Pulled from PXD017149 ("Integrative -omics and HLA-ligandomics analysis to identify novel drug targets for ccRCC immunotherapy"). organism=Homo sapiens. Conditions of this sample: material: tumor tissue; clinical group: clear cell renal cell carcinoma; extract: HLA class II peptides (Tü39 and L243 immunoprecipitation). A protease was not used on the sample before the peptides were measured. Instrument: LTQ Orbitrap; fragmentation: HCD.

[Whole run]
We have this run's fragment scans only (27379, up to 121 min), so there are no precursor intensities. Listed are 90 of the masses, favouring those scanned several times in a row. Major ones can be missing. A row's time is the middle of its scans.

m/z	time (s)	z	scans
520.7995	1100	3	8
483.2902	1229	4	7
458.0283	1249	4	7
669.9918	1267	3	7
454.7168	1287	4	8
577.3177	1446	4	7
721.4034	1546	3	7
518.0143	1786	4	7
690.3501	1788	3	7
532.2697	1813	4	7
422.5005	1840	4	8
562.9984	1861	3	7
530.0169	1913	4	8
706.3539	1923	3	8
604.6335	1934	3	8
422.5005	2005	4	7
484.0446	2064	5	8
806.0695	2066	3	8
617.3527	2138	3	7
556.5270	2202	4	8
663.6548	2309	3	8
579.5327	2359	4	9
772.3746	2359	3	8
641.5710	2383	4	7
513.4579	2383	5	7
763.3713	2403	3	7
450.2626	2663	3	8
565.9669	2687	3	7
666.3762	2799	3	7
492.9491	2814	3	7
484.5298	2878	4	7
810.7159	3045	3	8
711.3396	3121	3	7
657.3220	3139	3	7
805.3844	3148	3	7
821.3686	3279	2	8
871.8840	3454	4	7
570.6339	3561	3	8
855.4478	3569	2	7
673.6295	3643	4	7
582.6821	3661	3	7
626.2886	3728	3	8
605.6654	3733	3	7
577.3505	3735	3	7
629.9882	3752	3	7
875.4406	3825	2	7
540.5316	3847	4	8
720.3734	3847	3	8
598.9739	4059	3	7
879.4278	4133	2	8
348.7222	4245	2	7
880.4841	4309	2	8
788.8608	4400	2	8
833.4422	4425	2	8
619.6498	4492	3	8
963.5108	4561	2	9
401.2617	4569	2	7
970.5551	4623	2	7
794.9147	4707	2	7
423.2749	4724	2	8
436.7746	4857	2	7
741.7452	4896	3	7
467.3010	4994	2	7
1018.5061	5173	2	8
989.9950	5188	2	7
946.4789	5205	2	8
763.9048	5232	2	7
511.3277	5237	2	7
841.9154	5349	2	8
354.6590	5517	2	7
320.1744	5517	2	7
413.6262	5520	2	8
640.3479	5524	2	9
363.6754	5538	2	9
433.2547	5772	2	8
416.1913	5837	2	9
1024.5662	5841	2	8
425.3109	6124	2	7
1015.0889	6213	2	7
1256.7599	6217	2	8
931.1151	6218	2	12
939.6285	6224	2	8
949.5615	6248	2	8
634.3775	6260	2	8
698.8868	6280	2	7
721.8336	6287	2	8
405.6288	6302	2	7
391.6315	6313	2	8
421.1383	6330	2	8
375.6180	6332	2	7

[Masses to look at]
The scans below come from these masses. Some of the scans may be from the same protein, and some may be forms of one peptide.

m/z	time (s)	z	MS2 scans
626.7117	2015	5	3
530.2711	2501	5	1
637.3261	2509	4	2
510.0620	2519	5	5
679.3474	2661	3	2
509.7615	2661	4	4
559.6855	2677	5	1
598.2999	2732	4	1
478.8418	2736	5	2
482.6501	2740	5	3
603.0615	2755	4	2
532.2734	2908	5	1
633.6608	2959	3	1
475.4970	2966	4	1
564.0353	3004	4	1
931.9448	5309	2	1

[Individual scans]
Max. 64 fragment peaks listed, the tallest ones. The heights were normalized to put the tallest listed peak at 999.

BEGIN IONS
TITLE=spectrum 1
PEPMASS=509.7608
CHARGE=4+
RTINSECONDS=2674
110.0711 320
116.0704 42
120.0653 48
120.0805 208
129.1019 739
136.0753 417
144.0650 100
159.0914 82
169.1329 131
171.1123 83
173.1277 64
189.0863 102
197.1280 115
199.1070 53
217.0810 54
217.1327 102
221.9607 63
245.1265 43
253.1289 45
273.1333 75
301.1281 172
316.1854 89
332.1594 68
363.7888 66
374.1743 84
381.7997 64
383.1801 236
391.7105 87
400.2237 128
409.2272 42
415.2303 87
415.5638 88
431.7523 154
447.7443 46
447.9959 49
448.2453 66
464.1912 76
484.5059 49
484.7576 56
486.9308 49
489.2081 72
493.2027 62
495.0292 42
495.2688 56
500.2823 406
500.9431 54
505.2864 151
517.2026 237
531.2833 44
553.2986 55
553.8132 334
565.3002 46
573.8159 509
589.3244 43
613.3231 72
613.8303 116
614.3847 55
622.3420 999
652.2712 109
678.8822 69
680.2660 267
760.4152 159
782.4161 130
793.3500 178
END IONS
Peak annotations: y10 2+ = 622.3420, y9 2+ = 573.8159, imm(Y) = 136.0753, y8 2+ = 500.2823, imm(H) = 110.0711, b5 = 680.2660, b4 = 517.2026, imm(F) = 120.0805, b6 = 793.3500, internal-YH = 301.1281, y12 2+ = 760.4152, y6-NH3 = 782.4161, y6 2+ = 400.2237, y10-NH3 2+ = 613.8303, a5 = 652.2712, a2 = 189.0863, internal-PF-CO = 217.1327, y10 3+ isotope = 415.5638, y10 3+ = 415.2303, y6-NH3 2+ = 391.7105, internal-YHY = 464.1912, internal-YH-CO = 273.1333, a4 = 489.2081, y11 2+ = 678.8822, internal-PFS = 332.1594, b2 = 217.0810, y9-NH3 2+ = 565.3002, y2 = 253.1289, internal-PF = 245.1265, y3 = 409.2272
Assignment: DTYHYLPFSLPHRRPH (0.99)
Source protein: Clusterin (CLU, P10909)

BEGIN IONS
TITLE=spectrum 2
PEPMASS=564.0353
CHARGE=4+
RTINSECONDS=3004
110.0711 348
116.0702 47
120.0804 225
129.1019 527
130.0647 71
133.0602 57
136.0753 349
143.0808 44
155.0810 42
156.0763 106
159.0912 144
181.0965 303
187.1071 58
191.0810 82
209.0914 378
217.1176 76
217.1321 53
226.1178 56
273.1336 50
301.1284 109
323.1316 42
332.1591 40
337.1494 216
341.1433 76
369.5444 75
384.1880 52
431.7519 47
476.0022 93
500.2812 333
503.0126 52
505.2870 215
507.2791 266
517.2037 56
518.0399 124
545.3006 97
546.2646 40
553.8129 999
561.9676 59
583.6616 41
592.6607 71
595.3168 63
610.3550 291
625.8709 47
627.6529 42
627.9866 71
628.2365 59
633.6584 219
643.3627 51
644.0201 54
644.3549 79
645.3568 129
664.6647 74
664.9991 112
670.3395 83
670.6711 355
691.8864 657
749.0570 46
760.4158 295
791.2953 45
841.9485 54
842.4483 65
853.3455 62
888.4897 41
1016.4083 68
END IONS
Peak annotations: y9 2+ = 553.8129, y11 2+ = 691.8864, b2-H2O = 209.0914, imm(Y) = 136.0753, imm(H) = 110.0711, y12 2+ = 760.4158, y10 2+ = 610.3550, y12 3+ = 507.2791, imm(F) = 120.0804, y15 3+ = 633.6584, b3-H2O = 337.1494, y8 2+ = 505.2870, y5-NH3 = 645.3568, internal-YH = 301.1284, y9-NH3 2+ = 545.3006, internal-PQD = 341.1433, y9 3+ = 369.5444, b8-H2O = 1016.4083, y13 2+ isotope = 842.4483, y14 3+ = 595.3168, b7-H2O = 853.3455, internal-DTYH = 517.2037, internal-PQ = 226.1178, y13 2+ = 841.9485, internal-YH-CO = 273.1336, y7 2+ = 431.7519, y1 = 116.0702, internal-PFS = 332.1591
Assignment: EPQDTYHYLPFSLPHRRP (0.99)
Source protein: Clusterin (CLU, P10909)

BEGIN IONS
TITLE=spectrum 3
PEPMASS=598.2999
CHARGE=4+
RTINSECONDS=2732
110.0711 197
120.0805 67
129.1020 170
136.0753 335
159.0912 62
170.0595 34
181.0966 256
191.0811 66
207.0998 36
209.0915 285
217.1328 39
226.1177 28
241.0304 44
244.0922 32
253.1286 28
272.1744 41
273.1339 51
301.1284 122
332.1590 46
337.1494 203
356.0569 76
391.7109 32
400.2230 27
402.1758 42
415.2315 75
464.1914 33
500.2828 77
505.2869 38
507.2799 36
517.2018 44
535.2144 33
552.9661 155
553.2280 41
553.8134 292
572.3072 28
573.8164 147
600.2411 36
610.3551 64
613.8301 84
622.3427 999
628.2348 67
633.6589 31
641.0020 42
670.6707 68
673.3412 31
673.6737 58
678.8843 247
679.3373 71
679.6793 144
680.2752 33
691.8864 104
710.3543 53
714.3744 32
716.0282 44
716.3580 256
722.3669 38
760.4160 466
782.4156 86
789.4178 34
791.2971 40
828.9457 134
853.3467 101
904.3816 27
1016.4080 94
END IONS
Compared with scan 2, the neutral mass is about 137.06 Da heavier. Shifted by that mass, divided by the ion's charge: scan 2's y1 to 253.1286 (y2 here), y7 2+ to 500.2828 (y8 2+ here), y8 2+ to 573.8164 (y9 2+ here), y9 2+ to 622.3427 (y10 2+ here), y9 3+ to 415.2315 (y10 3+ here).
Peak annotations: y10 2+ = 622.3427, y12 2+ = 760.4160, imm(Y) = 136.0753, b2-H2O = 209.0915, y11 2+ = 678.8843, b3-H2O = 337.1494, imm(H) = 110.0711, y13 3+ = 552.9661, y9 2+ = 573.8164, y13 2+ = 828.9457, internal-YH = 301.1284, b7-H2O = 853.3467, b8-H2O = 1016.4080, y6-NH3 = 782.4156, y10-NH3 2+ = 613.8301, y8 2+ = 500.2828, y10 3+ = 415.2315, imm(F) = 120.0805, internal-YH-CO = 273.1339, internal-PFS = 332.1590, internal-DTYH = 517.2018, internal-TYH = 402.1758, y15 3+ = 641.0020, b5-H2O = 553.2280, y12 3+ = 507.2799, internal-YHY = 464.1914, internal-QD = 244.0922, y6-NH3 2+ = 391.7109, internal-PQ = 226.1177, y2 = 253.1286, y6 2+ = 400.2230
Assignment: EPQDTYHYLPFSLPHRRPH (0.99)
Source protein: Clusterin (CLU, P10909)

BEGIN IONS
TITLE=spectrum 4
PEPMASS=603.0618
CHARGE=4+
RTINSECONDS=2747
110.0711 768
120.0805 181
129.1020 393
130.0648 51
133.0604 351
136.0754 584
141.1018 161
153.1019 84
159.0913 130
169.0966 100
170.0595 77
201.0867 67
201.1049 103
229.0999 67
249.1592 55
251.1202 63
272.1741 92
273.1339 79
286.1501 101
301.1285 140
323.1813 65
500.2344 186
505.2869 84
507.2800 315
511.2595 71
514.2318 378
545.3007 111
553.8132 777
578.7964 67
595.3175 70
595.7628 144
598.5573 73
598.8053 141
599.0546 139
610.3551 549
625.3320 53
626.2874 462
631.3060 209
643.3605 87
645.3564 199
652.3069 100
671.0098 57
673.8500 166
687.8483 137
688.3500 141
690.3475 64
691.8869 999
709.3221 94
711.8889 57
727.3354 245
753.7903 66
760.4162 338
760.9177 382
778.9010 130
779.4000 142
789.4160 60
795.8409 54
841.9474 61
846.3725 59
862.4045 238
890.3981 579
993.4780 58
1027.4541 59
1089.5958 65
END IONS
Against scan 2, this peptide measures about 156.11 Da heavier. Shared peaks include scan 2's y8 2+, y9 2+, y10 2+, y11 2+, y12 2+, y12 3+, y13 2+ and y14 3+. Moved by the same mass: scan 2's y1 to 272.1741 (y2 here).
Peak annotations: y11 2+ = 691.8869, y9 2+ = 553.8132, imm(H) = 110.0711, imm(Y) = 136.0754, b7 = 890.3981, y10 2+ = 610.3551, b5 = 626.2874, y12 2+ isotope = 760.9177, b8 2+ = 514.2318, y12 2+ = 760.4162, y12 3+ = 507.2800, b6 = 727.3354, a7 = 862.4045, y5-NH3 = 645.3564, imm(F) = 120.0805, b9 2+ = 595.7628, p-NH3 4+ = 598.8053, internal-YH = 301.1285, p-NH3 4+ isotope = 599.0546, y9-NH3 2+ = 545.3007, b2 = 286.1501, b10 2+ = 652.3069, b6-H2O = 709.3221, y2 = 272.1741, y8 2+ = 505.2869, internal-YH-CO = 273.1339, p-H2O 4+ = 598.5573, b4 = 511.2595, y14 3+ = 595.3175, y9-NH3 = 1089.5958, y5-NH3 2+ = 323.1813, y13 2+ = 841.9474, b8 = 1027.4541
Assignment: REPQDTYHYLPFSLPHRRP (0.99)
Source protein: Clusterin (CLU, P10909)

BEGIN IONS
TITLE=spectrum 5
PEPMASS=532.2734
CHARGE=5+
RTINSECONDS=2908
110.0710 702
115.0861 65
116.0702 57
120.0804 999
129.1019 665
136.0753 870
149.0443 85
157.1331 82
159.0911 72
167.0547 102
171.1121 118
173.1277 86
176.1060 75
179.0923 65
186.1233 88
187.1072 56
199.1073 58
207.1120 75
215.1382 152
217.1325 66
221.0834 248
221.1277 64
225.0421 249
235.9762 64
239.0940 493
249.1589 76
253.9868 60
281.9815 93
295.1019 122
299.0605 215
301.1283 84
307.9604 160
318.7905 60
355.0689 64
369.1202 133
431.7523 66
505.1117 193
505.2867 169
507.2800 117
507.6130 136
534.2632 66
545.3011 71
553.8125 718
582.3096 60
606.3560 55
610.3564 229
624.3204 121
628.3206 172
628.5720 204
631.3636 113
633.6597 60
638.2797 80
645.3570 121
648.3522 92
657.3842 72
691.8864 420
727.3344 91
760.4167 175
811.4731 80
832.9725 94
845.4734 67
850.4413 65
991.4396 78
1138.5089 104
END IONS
Compared with scan 4, this peptide measures about 248.11 Da heavier. Recurring here: that scan's y8 2+, y9 2+, y10 2+, y11 2+, y12 2+ and y12 3+. Shifted by that mass: that scan's b2 to 534.2632 (b4 here), b7 to 1138.5089 (b9 here).
Peak annotations: imm(F) = 120.0804, imm(Y) = 136.0753, y9 2+ = 553.8125, imm(H) = 110.0710, y11 2+ = 691.8864, y10 2+ = 610.3564, y12 2+ = 760.4167, y8 2+ = 505.2867, y12 3+ isotope = 507.6130, y5-NH3 = 645.3570, y12 3+ = 507.2800, b9 = 1138.5089, internal-YH = 301.1283, y9-NH3 2+ = 545.3011, y7-NH3 = 845.4734, b4 = 534.2632, y7 2+ = 431.7523, a2 = 221.1277, y15 3+ = 633.6597, y1 = 116.0702
Assignment: FTREPQDTYHYLPFSLPHRRP (0.90)
Source protein: Clusterin (CLU, P10909)

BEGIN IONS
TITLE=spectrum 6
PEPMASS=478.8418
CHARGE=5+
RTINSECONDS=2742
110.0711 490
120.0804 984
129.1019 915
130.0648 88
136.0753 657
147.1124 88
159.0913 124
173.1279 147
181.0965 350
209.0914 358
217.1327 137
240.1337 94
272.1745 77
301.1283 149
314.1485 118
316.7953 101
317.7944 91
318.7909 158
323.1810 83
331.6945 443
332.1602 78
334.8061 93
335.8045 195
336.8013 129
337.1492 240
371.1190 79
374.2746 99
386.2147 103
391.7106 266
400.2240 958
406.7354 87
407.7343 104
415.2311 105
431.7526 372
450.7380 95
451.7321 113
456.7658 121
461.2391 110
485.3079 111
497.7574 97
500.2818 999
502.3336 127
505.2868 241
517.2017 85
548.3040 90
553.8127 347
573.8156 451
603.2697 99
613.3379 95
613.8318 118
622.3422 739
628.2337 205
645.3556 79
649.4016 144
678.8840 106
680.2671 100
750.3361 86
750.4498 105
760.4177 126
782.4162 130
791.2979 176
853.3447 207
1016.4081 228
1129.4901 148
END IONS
The same neutral mass as scan 3, at another charge and at about the same time. Recurring here: that scan's y6 2+, y8 2+, y9 2+, y10 2+, y10 3+, y11 2+ and y12 2+.
Peak annotations: y8 2+ = 500.2818, imm(F) = 120.0804, y6 2+ = 400.2240, y10 2+ = 622.3422, imm(Y) = 136.0753, imm(H) = 110.0711, y9 2+ = 573.8156, b2-H2O = 209.0914, y6-NH3 2+ = 391.7106, b3-H2O = 337.1492, b8-H2O = 1016.4081, b7-H2O = 853.3447, internal-YH = 301.1283, b9-H2O = 1129.4901, y6-NH3 = 782.4162, y12 2+ = 760.4177, y7 2+ = 456.7658, internal-PFS-H2O = 314.1485, y10-NH3 2+ = 613.8318, y11 2+ = 678.8840, y10 3+ = 415.2311, y10-H2O 2+ = 613.3379, y4-NH3 = 548.3040, internal-DTYH = 517.2017, internal-PFS = 332.1602
Assignment: EPQDTYHYLPFSLPHRRPH (0.90)
Source protein: Clusterin (CLU, P10909)
Looks chimeric with: AKMREWFSETFQKVK/4 at m/z 479.50, with y1 = 147.1124, y3 = 374.2746, y4 = 502.3336, y5 = 649.4016, y6 = 750.4498

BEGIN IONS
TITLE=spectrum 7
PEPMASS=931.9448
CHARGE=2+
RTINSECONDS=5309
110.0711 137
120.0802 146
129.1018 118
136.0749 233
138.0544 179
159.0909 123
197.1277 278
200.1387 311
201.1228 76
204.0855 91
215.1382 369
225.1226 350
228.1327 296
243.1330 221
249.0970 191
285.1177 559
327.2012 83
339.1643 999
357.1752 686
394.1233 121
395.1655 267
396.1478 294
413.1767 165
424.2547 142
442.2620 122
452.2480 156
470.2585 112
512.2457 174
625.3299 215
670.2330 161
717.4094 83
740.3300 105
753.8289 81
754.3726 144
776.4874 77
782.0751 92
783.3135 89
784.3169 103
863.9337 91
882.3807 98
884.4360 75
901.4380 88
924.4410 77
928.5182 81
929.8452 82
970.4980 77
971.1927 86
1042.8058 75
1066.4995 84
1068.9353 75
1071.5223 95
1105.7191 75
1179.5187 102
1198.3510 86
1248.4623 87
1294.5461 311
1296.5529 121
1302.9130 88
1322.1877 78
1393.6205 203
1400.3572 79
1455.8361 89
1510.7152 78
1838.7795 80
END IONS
Peak annotations: b3-H2O = 339.1643, b3 = 357.1752, y2 = 285.1177, a2 = 215.1382, b2-H2O = 225.1226, internal-IN-CO = 200.1387, y10 = 1294.5461, internal-IN = 228.1327, y3-NH3 = 396.1478, y3-H2O = 395.1655, imm(Y) = 136.0749, b2 = 243.1330, y5 = 625.3299, y11 = 1393.6205, y4 = 512.2457, y3 = 413.1767, b4-H2O = 452.2480, imm(F) = 120.0802, y6 = 754.3726, imm(H) = 110.0711, a4 = 442.2620, internal-DDY = 394.1233, b4 = 470.2585, y9 = 1179.5187, y7 = 901.4380, internal-NLV = 327.2012
Assignment: EINLVDDYFELVQHE (0.99)
Source protein: Tumor necrosis factor alpha-induced protein 3 (TNFAIP3, P21580)

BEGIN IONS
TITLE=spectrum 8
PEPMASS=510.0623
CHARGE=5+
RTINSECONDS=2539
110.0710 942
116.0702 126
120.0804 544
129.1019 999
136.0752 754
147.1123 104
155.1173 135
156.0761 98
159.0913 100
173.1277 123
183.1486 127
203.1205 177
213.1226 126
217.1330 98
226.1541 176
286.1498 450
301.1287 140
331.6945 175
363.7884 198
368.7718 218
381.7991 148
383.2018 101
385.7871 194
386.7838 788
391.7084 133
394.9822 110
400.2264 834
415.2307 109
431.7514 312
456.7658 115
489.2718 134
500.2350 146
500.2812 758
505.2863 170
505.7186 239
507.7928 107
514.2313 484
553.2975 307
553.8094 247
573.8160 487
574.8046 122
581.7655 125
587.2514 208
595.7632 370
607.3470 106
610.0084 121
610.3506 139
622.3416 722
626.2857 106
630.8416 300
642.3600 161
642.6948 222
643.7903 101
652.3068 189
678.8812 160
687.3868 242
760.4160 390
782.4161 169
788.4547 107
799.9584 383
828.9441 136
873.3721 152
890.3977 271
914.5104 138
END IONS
Compared with scan 4, the neutral mass is about 137.06 Da heavier. The peaks in common include that scan's b2, b5, b7, b8 2+, b9 2+ and b10 2+. Shifted by that mass, divided by the ion's charge: that scan's y8 2+ to 573.8160 (y9 2+ here), y9 2+ to 622.3416 (y10 2+ here), y10 2+ to 678.8812 (y11 2+ here), y11 2+ to 760.4160 (y12 2+ here), y12 2+ to 828.9441 (y13 2+ here).
Peak annotations: imm(H) = 110.0710, y6 2+ = 400.2264, y8 2+ = 500.2812, imm(Y) = 136.0752, y10 2+ = 622.3416, imm(F) = 120.0804, y9 2+ = 573.8160, b8 2+ = 514.2313, b2 = 286.1498, y12 2+ = 760.4160, b9 2+ = 595.7632, b7 = 890.3977, b8-NH3 2+ = 505.7186, b9-NH3 2+ = 587.2514, b10 2+ = 652.3068, y6-NH3 = 782.4161, y11 2+ = 678.8812, b7-NH3 = 873.3721, internal-YH = 301.1287, y13 2+ = 828.9441, y6-NH3 2+ = 391.7084, y7 2+ = 456.7658, y10 3+ = 415.2307, b5 = 626.2857, b3 = 383.2018, b10-NH3 2+ = 643.7903, y1 = 156.0761
Assignment: REPQDTYHYLPFSLPHRRPH (0.99)
Source protein: Clusterin (CLU, P10909)

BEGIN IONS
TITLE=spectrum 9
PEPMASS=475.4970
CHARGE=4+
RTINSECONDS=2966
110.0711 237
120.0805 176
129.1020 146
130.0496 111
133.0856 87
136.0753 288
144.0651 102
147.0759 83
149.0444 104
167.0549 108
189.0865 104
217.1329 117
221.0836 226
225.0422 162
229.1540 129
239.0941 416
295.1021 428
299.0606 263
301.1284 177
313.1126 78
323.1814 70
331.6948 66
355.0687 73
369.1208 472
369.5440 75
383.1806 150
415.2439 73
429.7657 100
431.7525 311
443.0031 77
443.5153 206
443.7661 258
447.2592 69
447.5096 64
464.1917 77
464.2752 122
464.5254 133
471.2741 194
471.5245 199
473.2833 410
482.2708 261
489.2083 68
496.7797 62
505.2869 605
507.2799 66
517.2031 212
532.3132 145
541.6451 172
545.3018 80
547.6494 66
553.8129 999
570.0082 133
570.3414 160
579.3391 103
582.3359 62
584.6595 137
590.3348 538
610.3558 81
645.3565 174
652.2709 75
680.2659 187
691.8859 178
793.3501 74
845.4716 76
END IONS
Relative to scan 1, the neutral mass is about 137.06 Da lighter. Recurring here: that scan's b4, b5 and b6. Moved by the same mass, divided by the ion's charge: scan 1's y6 2+ to 331.6948 (y5 2+ here), y8 2+ to 431.7525 (y7 2+ here), y9 2+ to 505.2869 (y8 2+ here), y10 2+ to 553.8129 (y9 2+ here), y10 3+ to 369.5440 (y9 3+ here).
Peak annotations: y9 2+ = 553.8129, y8 2+ = 505.2869, y7 2+ = 431.7525, imm(Y) = 136.0753, imm(H) = 110.0711, b4 = 517.2031, b5 = 680.2659, y11 2+ = 691.8859, imm(F) = 120.0805, y5-NH3 = 645.3565, a2 = 189.0865, y10 2+ = 610.3558, y9-NH3 2+ = 545.3018, internal-YHY = 464.1917, y7-NH3 = 845.4716, a5 = 652.2709, y9 3+ = 369.5440, b6 = 793.3501, y5-NH3 2+ = 323.1814, a4 = 489.2083, y12 3+ = 507.2799, y5 2+ = 331.6948
Assignment: DTYHYLPFSLPHRRP (0.99)
Source protein: Clusterin (CLU, P10909)

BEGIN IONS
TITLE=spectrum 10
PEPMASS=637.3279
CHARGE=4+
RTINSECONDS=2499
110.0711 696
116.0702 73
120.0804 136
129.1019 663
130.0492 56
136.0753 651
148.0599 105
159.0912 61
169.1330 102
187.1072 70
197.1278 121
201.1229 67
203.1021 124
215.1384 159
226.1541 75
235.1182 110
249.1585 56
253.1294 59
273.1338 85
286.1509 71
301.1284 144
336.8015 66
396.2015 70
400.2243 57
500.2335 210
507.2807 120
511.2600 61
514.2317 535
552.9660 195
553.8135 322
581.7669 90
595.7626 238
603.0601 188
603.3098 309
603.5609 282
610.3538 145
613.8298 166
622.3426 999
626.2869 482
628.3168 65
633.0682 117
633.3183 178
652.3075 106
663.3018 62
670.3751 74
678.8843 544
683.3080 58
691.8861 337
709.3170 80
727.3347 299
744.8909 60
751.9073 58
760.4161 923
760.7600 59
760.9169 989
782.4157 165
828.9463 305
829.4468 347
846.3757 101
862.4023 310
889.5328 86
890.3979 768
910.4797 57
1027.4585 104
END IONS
Same neutral mass as scan 8, at another charge. Recurring here: that scan's b8 2+, b9 2+, b10 2+, y6 2+, y10 2+, y11 2+, y12 2+ and y13 2+.
Peak annotations: y10 2+ = 622.3426, y12 2+ isotope = 760.9169, y12 2+ = 760.4161, b7 = 890.3979, imm(H) = 110.0711, imm(Y) = 136.0753, y11 2+ = 678.8843, b8 2+ = 514.2317, b5 = 626.2869, y13 2+ isotope = 829.4468, a7 = 862.4023, y13 2+ = 828.9463, b6 = 727.3347, b9 2+ = 595.7626, y13 3+ = 552.9660, p-NH3 4+ isotope = 633.3183, y10-NH3 2+ = 613.8298, y6-NH3 = 782.4157, internal-YH = 301.1284, imm(F) = 120.0804, y12 3+ = 507.2807, p-NH3 4+ = 633.0682, y2-H2O = 235.1182, b10 2+ = 652.3075, b8 = 1027.4585, internal-YH-CO = 273.1338, y11-NH3 2+ = 670.3751, b2 = 286.1509, internal-SL = 201.1229, b4 = 511.2600, y2 = 253.1294, y12-NH3 2+ = 751.9073, y6 2+ = 400.2243, y14 2+ = 910.4797
Assignment: REPQDTYHYLPFSLPHRRPH (0.99)
Source protein: Clusterin (CLU, P10909)

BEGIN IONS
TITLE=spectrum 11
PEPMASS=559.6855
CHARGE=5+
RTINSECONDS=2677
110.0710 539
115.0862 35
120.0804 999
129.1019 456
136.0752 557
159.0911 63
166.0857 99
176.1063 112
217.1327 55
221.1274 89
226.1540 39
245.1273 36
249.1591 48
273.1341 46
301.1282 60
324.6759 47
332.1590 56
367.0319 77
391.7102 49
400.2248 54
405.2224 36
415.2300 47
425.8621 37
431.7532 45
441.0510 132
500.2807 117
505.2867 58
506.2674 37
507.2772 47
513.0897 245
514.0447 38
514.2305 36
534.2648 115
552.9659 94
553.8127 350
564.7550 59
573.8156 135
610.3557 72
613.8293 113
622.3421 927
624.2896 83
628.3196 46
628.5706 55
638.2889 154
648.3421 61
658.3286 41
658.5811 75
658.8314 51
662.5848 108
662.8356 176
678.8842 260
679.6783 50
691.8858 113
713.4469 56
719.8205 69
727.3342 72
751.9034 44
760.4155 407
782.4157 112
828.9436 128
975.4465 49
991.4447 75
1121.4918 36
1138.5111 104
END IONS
Relative to scan 5, this peptide measures about 137.06 Da heavier. Shared peaks include scan 5's b4 and b9. Moved by the same mass, divided by the ion's charge: scan 5's y7 2+ to 500.2807 (y8 2+ here), y8 2+ to 573.8156 (y9 2+ here), y9 2+ to 622.3421 (y10 2+ here), y10 2+ to 678.8842 (y11 2+ here), y11 2+ to 760.4155 (y12 2+ here).
Peak annotations: imm(F) = 120.0804, y10 2+ = 622.3421, imm(Y) = 136.0752, imm(H) = 110.0710, y12 2+ = 760.4155, y11 2+ = 678.8842, b10 2+ = 638.2889, y9 2+ = 573.8156, y13 2+ = 828.9436, y8 2+ = 500.2807, b4 = 534.2648, y10-NH3 2+ = 613.8293, y6-NH3 = 782.4157, b9 = 1138.5111, y13 3+ = 552.9659, a2 = 221.1274, b11 2+ = 719.8205, internal-YH = 301.1282, internal-PFS = 332.1590, internal-PF-CO = 217.1327, y6 2+ = 400.2248, b8 = 975.4465, y6-NH3 2+ = 391.7102, y12 3+ = 507.2772, y10 3+ = 415.2300, internal-YH-CO = 273.1341, y12-NH3 2+ = 751.9034, a4 = 506.2674, b10 3+ = 425.8621, b3 = 405.2224, b9-NH3 = 1121.4918, internal-PF = 245.1273
Assignment: FTREPQDTYHYLPFSLPHRRPH (0.90)
Source protein: Clusterin (CLU, P10909)

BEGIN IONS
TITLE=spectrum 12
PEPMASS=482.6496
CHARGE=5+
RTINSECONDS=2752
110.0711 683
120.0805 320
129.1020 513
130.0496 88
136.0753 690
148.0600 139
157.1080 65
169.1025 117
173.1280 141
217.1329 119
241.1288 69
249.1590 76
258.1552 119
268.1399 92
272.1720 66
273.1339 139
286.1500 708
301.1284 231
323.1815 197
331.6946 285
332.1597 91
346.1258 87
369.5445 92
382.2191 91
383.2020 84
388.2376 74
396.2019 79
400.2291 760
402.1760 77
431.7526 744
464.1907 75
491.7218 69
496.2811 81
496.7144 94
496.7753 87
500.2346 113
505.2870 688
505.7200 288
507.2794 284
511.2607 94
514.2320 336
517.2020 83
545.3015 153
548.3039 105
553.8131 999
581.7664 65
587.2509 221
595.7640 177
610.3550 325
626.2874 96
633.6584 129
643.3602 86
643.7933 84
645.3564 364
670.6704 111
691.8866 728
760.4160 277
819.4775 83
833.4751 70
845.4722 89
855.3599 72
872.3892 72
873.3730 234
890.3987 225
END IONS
Same neutral mass as scan 4, at another charge and at about the same time. The peaks in common include that scan's b9 2+, y2, y8 2+, y9 2+, y10 2+, y11 2+, y12 2+ and y12 3+.
Peak annotations: y9 2+ = 553.8131, y7 2+ = 431.7526, y11 2+ = 691.8866, b2 = 286.1500, imm(Y) = 136.0753, y8 2+ = 505.2870, imm(H) = 110.0711, y5-NH3 = 645.3564, b8 2+ = 514.2320, y10 2+ = 610.3550, imm(F) = 120.0805, b8-NH3 2+ = 505.7200, y5 2+ = 331.6946, y12 3+ = 507.2794, y12 2+ = 760.4160, b7-NH3 = 873.3730, internal-YH = 301.1284, b7 = 890.3987, b9-NH3 2+ = 587.2509, y5-NH3 2+ = 323.1815, b9 2+ = 595.7640, y9-NH3 2+ = 545.3015, internal-YH-CO = 273.1339, y15 3+ = 633.6584, a2 = 258.1552, y4-NH3 = 548.3039, b5 = 626.2874, b4 = 511.2607, y9 3+ = 369.5445, b2-H2O = 268.1399, internal-PFS = 332.1597, y7-NH3 = 845.4722, y8-NH3 2+ = 496.7753, b3 = 383.2020, b10-NH3 2+ = 643.7933, internal-DTYH = 517.2020, y8-H2O 2+ = 496.2811, internal-TYH = 402.1760, internal-YHY = 464.1907, y6 2+ = 388.2376, b7-H2O = 872.3892, y2 = 272.1720
Assignment: REPQDTYHYLPFSLPHRRP (0.99)
Source protein: Clusterin (CLU, P10909)

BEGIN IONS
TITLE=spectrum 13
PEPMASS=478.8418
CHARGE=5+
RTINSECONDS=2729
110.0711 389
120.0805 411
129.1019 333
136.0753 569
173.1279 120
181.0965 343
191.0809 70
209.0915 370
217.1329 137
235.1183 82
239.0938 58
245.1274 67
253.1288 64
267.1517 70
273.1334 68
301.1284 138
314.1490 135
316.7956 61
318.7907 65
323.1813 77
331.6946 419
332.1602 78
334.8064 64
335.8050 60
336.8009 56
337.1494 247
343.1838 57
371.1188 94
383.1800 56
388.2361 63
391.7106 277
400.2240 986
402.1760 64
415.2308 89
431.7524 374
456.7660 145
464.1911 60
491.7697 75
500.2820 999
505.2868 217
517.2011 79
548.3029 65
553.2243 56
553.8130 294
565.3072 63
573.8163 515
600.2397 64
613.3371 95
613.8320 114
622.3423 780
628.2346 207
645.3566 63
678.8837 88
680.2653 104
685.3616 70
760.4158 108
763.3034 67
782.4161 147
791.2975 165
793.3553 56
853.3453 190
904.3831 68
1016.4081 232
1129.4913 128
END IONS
The same precursor as scan 6 and at about the same time. Recurring here: scan 6's y6 2+, y7 2+, y8 2+, y9 2+, y10 2+, y10 3+, y11 2+ and y12 2+.
Peak annotations: y8 2+ = 500.2820, y6 2+ = 400.2240, y10 2+ = 622.3423, imm(Y) = 136.0753, y9 2+ = 573.8163, imm(F) = 120.0805, imm(H) = 110.0711, b2-H2O = 209.0915, y6-NH3 2+ = 391.7106, b3-H2O = 337.1494, b8-H2O = 1016.4081, b7-H2O = 853.3453, y6-NH3 = 782.4161, y7 2+ = 456.7660, internal-YH = 301.1284, internal-PF-CO = 217.1329, internal-PFS-H2O = 314.1490, b9-H2O = 1129.4913, y10-NH3 2+ = 613.8320, y12 2+ = 760.4158, y10-H2O 2+ = 613.3371, y10 3+ = 415.2308, y11 2+ = 678.8837, y2-H2O = 235.1183, internal-DTYH = 517.2011, internal-PFS = 332.1602, y8-NH3 2+ = 491.7697, y6 3+ = 267.1517, y5-NH3 = 685.3616, internal-YH-CO = 273.1334, internal-PF = 245.1274, y4-NH3 = 548.3029, y2 = 253.1288, internal-TYH = 402.1760, y9-NH3 2+ = 565.3072, internal-YHY = 464.1911, y5-NH3 2+ = 343.1838, b5-H2O = 553.2243
Assignment: EPQDTYHYLPFSLPHRRPH (0.90)
Source protein: Clusterin (CLU, P10909)

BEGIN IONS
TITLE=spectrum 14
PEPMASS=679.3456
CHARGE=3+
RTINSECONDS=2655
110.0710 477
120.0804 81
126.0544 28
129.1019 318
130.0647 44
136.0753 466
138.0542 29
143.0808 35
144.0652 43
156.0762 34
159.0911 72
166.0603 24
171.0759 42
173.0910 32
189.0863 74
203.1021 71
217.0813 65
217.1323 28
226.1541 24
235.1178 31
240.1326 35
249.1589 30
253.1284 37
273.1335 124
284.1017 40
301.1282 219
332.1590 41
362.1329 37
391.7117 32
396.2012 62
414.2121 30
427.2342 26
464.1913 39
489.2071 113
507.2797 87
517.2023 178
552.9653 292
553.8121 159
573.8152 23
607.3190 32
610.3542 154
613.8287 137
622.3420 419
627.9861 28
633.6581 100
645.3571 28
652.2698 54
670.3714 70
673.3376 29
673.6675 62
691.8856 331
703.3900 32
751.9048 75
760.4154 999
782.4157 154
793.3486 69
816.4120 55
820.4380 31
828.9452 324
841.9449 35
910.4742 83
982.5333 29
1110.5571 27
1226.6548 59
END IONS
Same neutral mass as scan 1, in a different charge state and at about the same time. The peaks in common include scan 1's b2, b4, b6, y2, y9 2+, y10 2+ and y12 2+.
Peak annotations: y12 2+ = 760.4154, imm(H) = 110.0710, imm(Y) = 136.0753, y10 2+ = 622.3420, y13 2+ = 828.9452, y13 3+ = 552.9653, internal-YH = 301.1282, b4 = 517.2023, y6-NH3 = 782.4157, y10-NH3 2+ = 613.8287, internal-YH-CO = 273.1335, a4 = 489.2071, y14 2+ = 910.4742, imm(F) = 120.0804, y12-NH3 2+ = 751.9048, a2 = 189.0863, y11-NH3 2+ = 670.3714, b6 = 793.3486, b2 = 217.0813, p-NH3 3+ = 673.6675, y10-NH3 = 1226.6548, internal-PFS = 332.1590, internal-YHY = 464.1913, b3-H2O = 362.1329, y2 = 253.1284, y1 = 156.0762, y14 3+ = 607.3190, y6-NH3 2+ = 391.7117, y13-NH3 2+ = 820.4380, y2-H2O = 235.1178, internal-HYL = 414.2121, p-H2O 3+ = 673.3376, y8-NH3 = 982.5333, y9 2+ = 573.8152
Assignment: DTYHYLPFSLPHRRPH (0.90)
Source protein: Clusterin (CLU, P10909)

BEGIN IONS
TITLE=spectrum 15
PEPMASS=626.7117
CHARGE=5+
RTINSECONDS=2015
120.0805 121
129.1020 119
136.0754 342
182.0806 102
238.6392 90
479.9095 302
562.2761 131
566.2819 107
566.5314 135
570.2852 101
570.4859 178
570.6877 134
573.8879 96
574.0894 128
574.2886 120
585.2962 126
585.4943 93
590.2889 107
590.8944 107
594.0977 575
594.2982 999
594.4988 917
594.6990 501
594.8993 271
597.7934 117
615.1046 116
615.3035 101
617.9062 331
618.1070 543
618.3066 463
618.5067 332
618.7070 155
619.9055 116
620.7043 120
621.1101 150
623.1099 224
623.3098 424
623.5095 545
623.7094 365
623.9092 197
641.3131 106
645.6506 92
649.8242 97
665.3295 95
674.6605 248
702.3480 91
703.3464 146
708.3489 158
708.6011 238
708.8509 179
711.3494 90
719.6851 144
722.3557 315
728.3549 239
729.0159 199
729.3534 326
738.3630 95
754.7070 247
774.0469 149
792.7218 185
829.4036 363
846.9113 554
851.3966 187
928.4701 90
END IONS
Peak annotations: no assignments
Assignment: unassigned

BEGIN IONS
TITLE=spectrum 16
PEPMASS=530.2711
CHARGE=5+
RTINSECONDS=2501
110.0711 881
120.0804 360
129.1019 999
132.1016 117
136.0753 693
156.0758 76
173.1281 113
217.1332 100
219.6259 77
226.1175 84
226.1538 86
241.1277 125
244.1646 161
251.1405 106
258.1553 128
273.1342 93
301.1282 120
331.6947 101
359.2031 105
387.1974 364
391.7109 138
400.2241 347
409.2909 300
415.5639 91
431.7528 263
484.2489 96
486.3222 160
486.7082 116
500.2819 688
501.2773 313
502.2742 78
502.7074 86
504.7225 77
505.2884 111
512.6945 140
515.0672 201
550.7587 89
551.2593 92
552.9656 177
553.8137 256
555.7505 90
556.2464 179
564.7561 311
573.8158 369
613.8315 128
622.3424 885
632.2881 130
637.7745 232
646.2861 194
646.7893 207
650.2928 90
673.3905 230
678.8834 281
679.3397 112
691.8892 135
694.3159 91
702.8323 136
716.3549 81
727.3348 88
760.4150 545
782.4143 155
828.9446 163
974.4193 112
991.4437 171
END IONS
Compared with scan 10, this peptide measures about 101.04 Da heavier. Shared peaks include scan 10's y6 2+, y10 2+, y11 2+, y12 2+, y13 2+ and y13 3+. Moved by the same mass, divided by the ion's charge: that scan's b2 to 387.1974 (b3 here), b5 to 727.3348 (b6 here), b7 to 991.4437 (b8 here), b8 2+ to 564.7561 (b9 2+ here), b9 2+ to 646.2861 (b10 2+ here).
Peak annotations: y10 2+ = 622.3424, imm(H) = 110.0711, imm(Y) = 136.0753, y8 2+ = 500.2819, y12 2+ = 760.4150, y9 2+ = 573.8158, b3 = 387.1974, imm(F) = 120.0804, y6 2+ = 400.2241, b9 2+ = 564.7561, y11 2+ = 678.8834, b10-NH3 2+ = 637.7745, b10 2+ isotope = 646.7893, b10 2+ = 646.2861, b9-NH3 2+ = 556.2464, y13 3+ = 552.9656, b8 = 991.4437, y13 2+ = 828.9446, y6-NH3 = 782.4143, y6-NH3 2+ = 391.7109, b11 2+ = 702.8323, y10-NH3 2+ = 613.8315, b2 = 258.1553, b2-NH3 = 241.1277, internal-YH = 301.1282, y16 3+ = 679.3397, b8-NH3 = 974.4193, a3 = 359.2031, b4 = 484.2489, internal-YH-CO = 273.1342, b11-NH3 2+ = 694.3159, b9-H2O 2+ = 555.7505, b6 = 727.3348, internal-PQ = 226.1175, y1 = 156.0758
Assignment: TREPQDTYHYLPFSLPHRRPH (0.99)
Source protein: Clusterin (CLU, P10909)

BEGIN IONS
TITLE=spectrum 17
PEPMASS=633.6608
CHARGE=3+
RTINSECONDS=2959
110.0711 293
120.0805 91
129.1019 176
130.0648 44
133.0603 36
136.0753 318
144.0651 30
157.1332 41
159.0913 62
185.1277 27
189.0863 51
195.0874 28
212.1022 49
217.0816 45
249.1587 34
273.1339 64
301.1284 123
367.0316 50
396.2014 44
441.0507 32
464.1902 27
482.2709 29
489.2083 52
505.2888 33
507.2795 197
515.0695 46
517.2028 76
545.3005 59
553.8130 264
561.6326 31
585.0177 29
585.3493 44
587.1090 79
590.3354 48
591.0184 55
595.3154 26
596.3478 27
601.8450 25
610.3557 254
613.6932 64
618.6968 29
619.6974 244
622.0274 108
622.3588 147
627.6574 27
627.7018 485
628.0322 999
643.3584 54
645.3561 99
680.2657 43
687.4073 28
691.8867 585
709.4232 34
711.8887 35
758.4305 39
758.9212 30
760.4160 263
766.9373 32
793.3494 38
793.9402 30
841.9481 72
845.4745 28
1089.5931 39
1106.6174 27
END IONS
Same neutral mass as scan 9, in a different charge state and at about the same time. Recurring here: that scan's b4, b5, b6, y8 2+, y9 2+, y10 2+, y11 2+ and y12 3+.
Peak annotations: y11 2+ = 691.8867, imm(Y) = 136.0753, imm(H) = 110.0711, y9 2+ = 553.8130, y12 2+ = 760.4160, y10 2+ = 610.3557, y12 3+ = 507.2795, internal-YH = 301.1284, y5-NH3 = 645.3561, imm(F) = 120.0805, b4 = 517.2028, y13 2+ = 841.9481, internal-YH-CO = 273.1339, y9-NH3 2+ = 545.3005, a4 = 489.2083, a2 = 189.0863, b2 = 217.0816, b5 = 680.2657, y9-NH3 = 1089.5931, b6 = 793.3494, y8 2+ = 505.2888, y13 3+ = 561.6326, y7-NH3 = 845.4745, y9 = 1106.6174, p-H2O 3+ = 627.6574, internal-YHY = 464.1902, y14 3+ = 595.3154, y10-NH3 2+ = 601.8450
Assignment: DTYHYLPFSLPHRRP (0.90)
Source protein: Clusterin (CLU, P10909)

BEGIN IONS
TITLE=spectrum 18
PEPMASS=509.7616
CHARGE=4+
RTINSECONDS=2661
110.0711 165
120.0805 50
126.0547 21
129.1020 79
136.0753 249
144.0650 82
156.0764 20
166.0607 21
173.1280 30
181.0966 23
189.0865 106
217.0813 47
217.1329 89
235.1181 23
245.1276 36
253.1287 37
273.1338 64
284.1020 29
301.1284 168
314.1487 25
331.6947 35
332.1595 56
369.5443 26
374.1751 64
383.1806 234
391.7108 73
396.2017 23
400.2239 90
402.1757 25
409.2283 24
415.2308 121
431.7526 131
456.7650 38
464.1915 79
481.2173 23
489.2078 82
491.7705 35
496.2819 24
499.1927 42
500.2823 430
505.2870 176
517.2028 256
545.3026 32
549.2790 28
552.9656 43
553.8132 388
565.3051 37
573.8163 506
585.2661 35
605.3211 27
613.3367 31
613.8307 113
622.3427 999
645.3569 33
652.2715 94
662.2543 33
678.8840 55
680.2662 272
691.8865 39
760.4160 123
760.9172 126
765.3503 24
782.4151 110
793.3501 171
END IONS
The same neutral mass as scan 14, in a different charge state and at about the same time. The peaks in common include scan 14's b4, b6, y1, y2, y9 2+, y10 2+, y12 2+ and y13 3+.
Peak annotations: y10 2+ = 622.3427, y9 2+ = 573.8163, y8 2+ = 500.2823, b5 = 680.2662, b4 = 517.2028, imm(Y) = 136.0753, b6 = 793.3501, internal-YH = 301.1284, imm(H) = 110.0711, y12 2+ isotope = 760.9172, y12 2+ = 760.4160, y10 3+ = 415.2308, y10-NH3 2+ = 613.8307, y6-NH3 = 782.4151, a2 = 189.0865, a5 = 652.2715, y6 2+ = 400.2239, internal-PF-CO = 217.1329, a4 = 489.2078, internal-YHY = 464.1915, y6-NH3 2+ = 391.7108, internal-YH-CO = 273.1338, internal-PFS = 332.1595, y11 2+ = 678.8840, imm(F) = 120.0805, b2 = 217.0813, y13 3+ = 552.9656, b4-H2O = 499.1927, y7 2+ = 456.7650, y2 = 253.1287, y9-NH3 2+ = 565.3051, internal-PF = 245.1276, y8-NH3 2+ = 491.7705, b5-H2O = 662.2543, y10-H2O 2+ = 613.3367, internal-TYH = 402.1757, internal-PFS-H2O = 314.1487, a6 = 765.3503, y3 = 409.2283, y2-H2O = 235.1181, y1 = 156.0764
Assignment: DTYHYLPFSLPHRRPH (0.99)
Source protein: Clusterin (CLU, P10909)

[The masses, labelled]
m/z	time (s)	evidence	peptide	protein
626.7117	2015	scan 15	not assigned	-
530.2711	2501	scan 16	TREPQDTYHYLPFSLPHRRPH	CLU
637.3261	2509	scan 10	REPQDTYHYLPFSLPHRRPH	CLU
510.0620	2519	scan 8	REPQDTYHYLPFSLPHRRPH	CLU
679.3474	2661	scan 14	DTYHYLPFSLPHRRPH	CLU
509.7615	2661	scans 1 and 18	DTYHYLPFSLPHRRPH	CLU
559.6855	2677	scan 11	FTREPQDTYHYLPFSLPHRRPH	CLU
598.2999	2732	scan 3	EPQDTYHYLPFSLPHRRPH	CLU
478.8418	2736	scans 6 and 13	EPQDTYHYLPFSLPHRRPH	CLU
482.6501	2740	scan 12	REPQDTYHYLPFSLPHRRP	CLU
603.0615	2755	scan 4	REPQDTYHYLPFSLPHRRP	CLU
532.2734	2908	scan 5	FTREPQDTYHYLPFSLPHRRP	CLU
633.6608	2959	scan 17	DTYHYLPFSLPHRRP	CLU
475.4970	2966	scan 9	DTYHYLPFSLPHRRP	CLU
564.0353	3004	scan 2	EPQDTYHYLPFSLPHRRP	CLU
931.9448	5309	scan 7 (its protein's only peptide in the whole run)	EINLVDDYFELVQHE	TNFAIP3 (rests on one peptide)

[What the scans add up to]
- Scans 1, 2, 3, 4, 5, 6, 8, 9, 10, 11, 12, 13, 14, 16, 17 and 18: 9 peptides of Clusterin (CLU, P10909). These scans cover residues 196-217 of its 449 residues.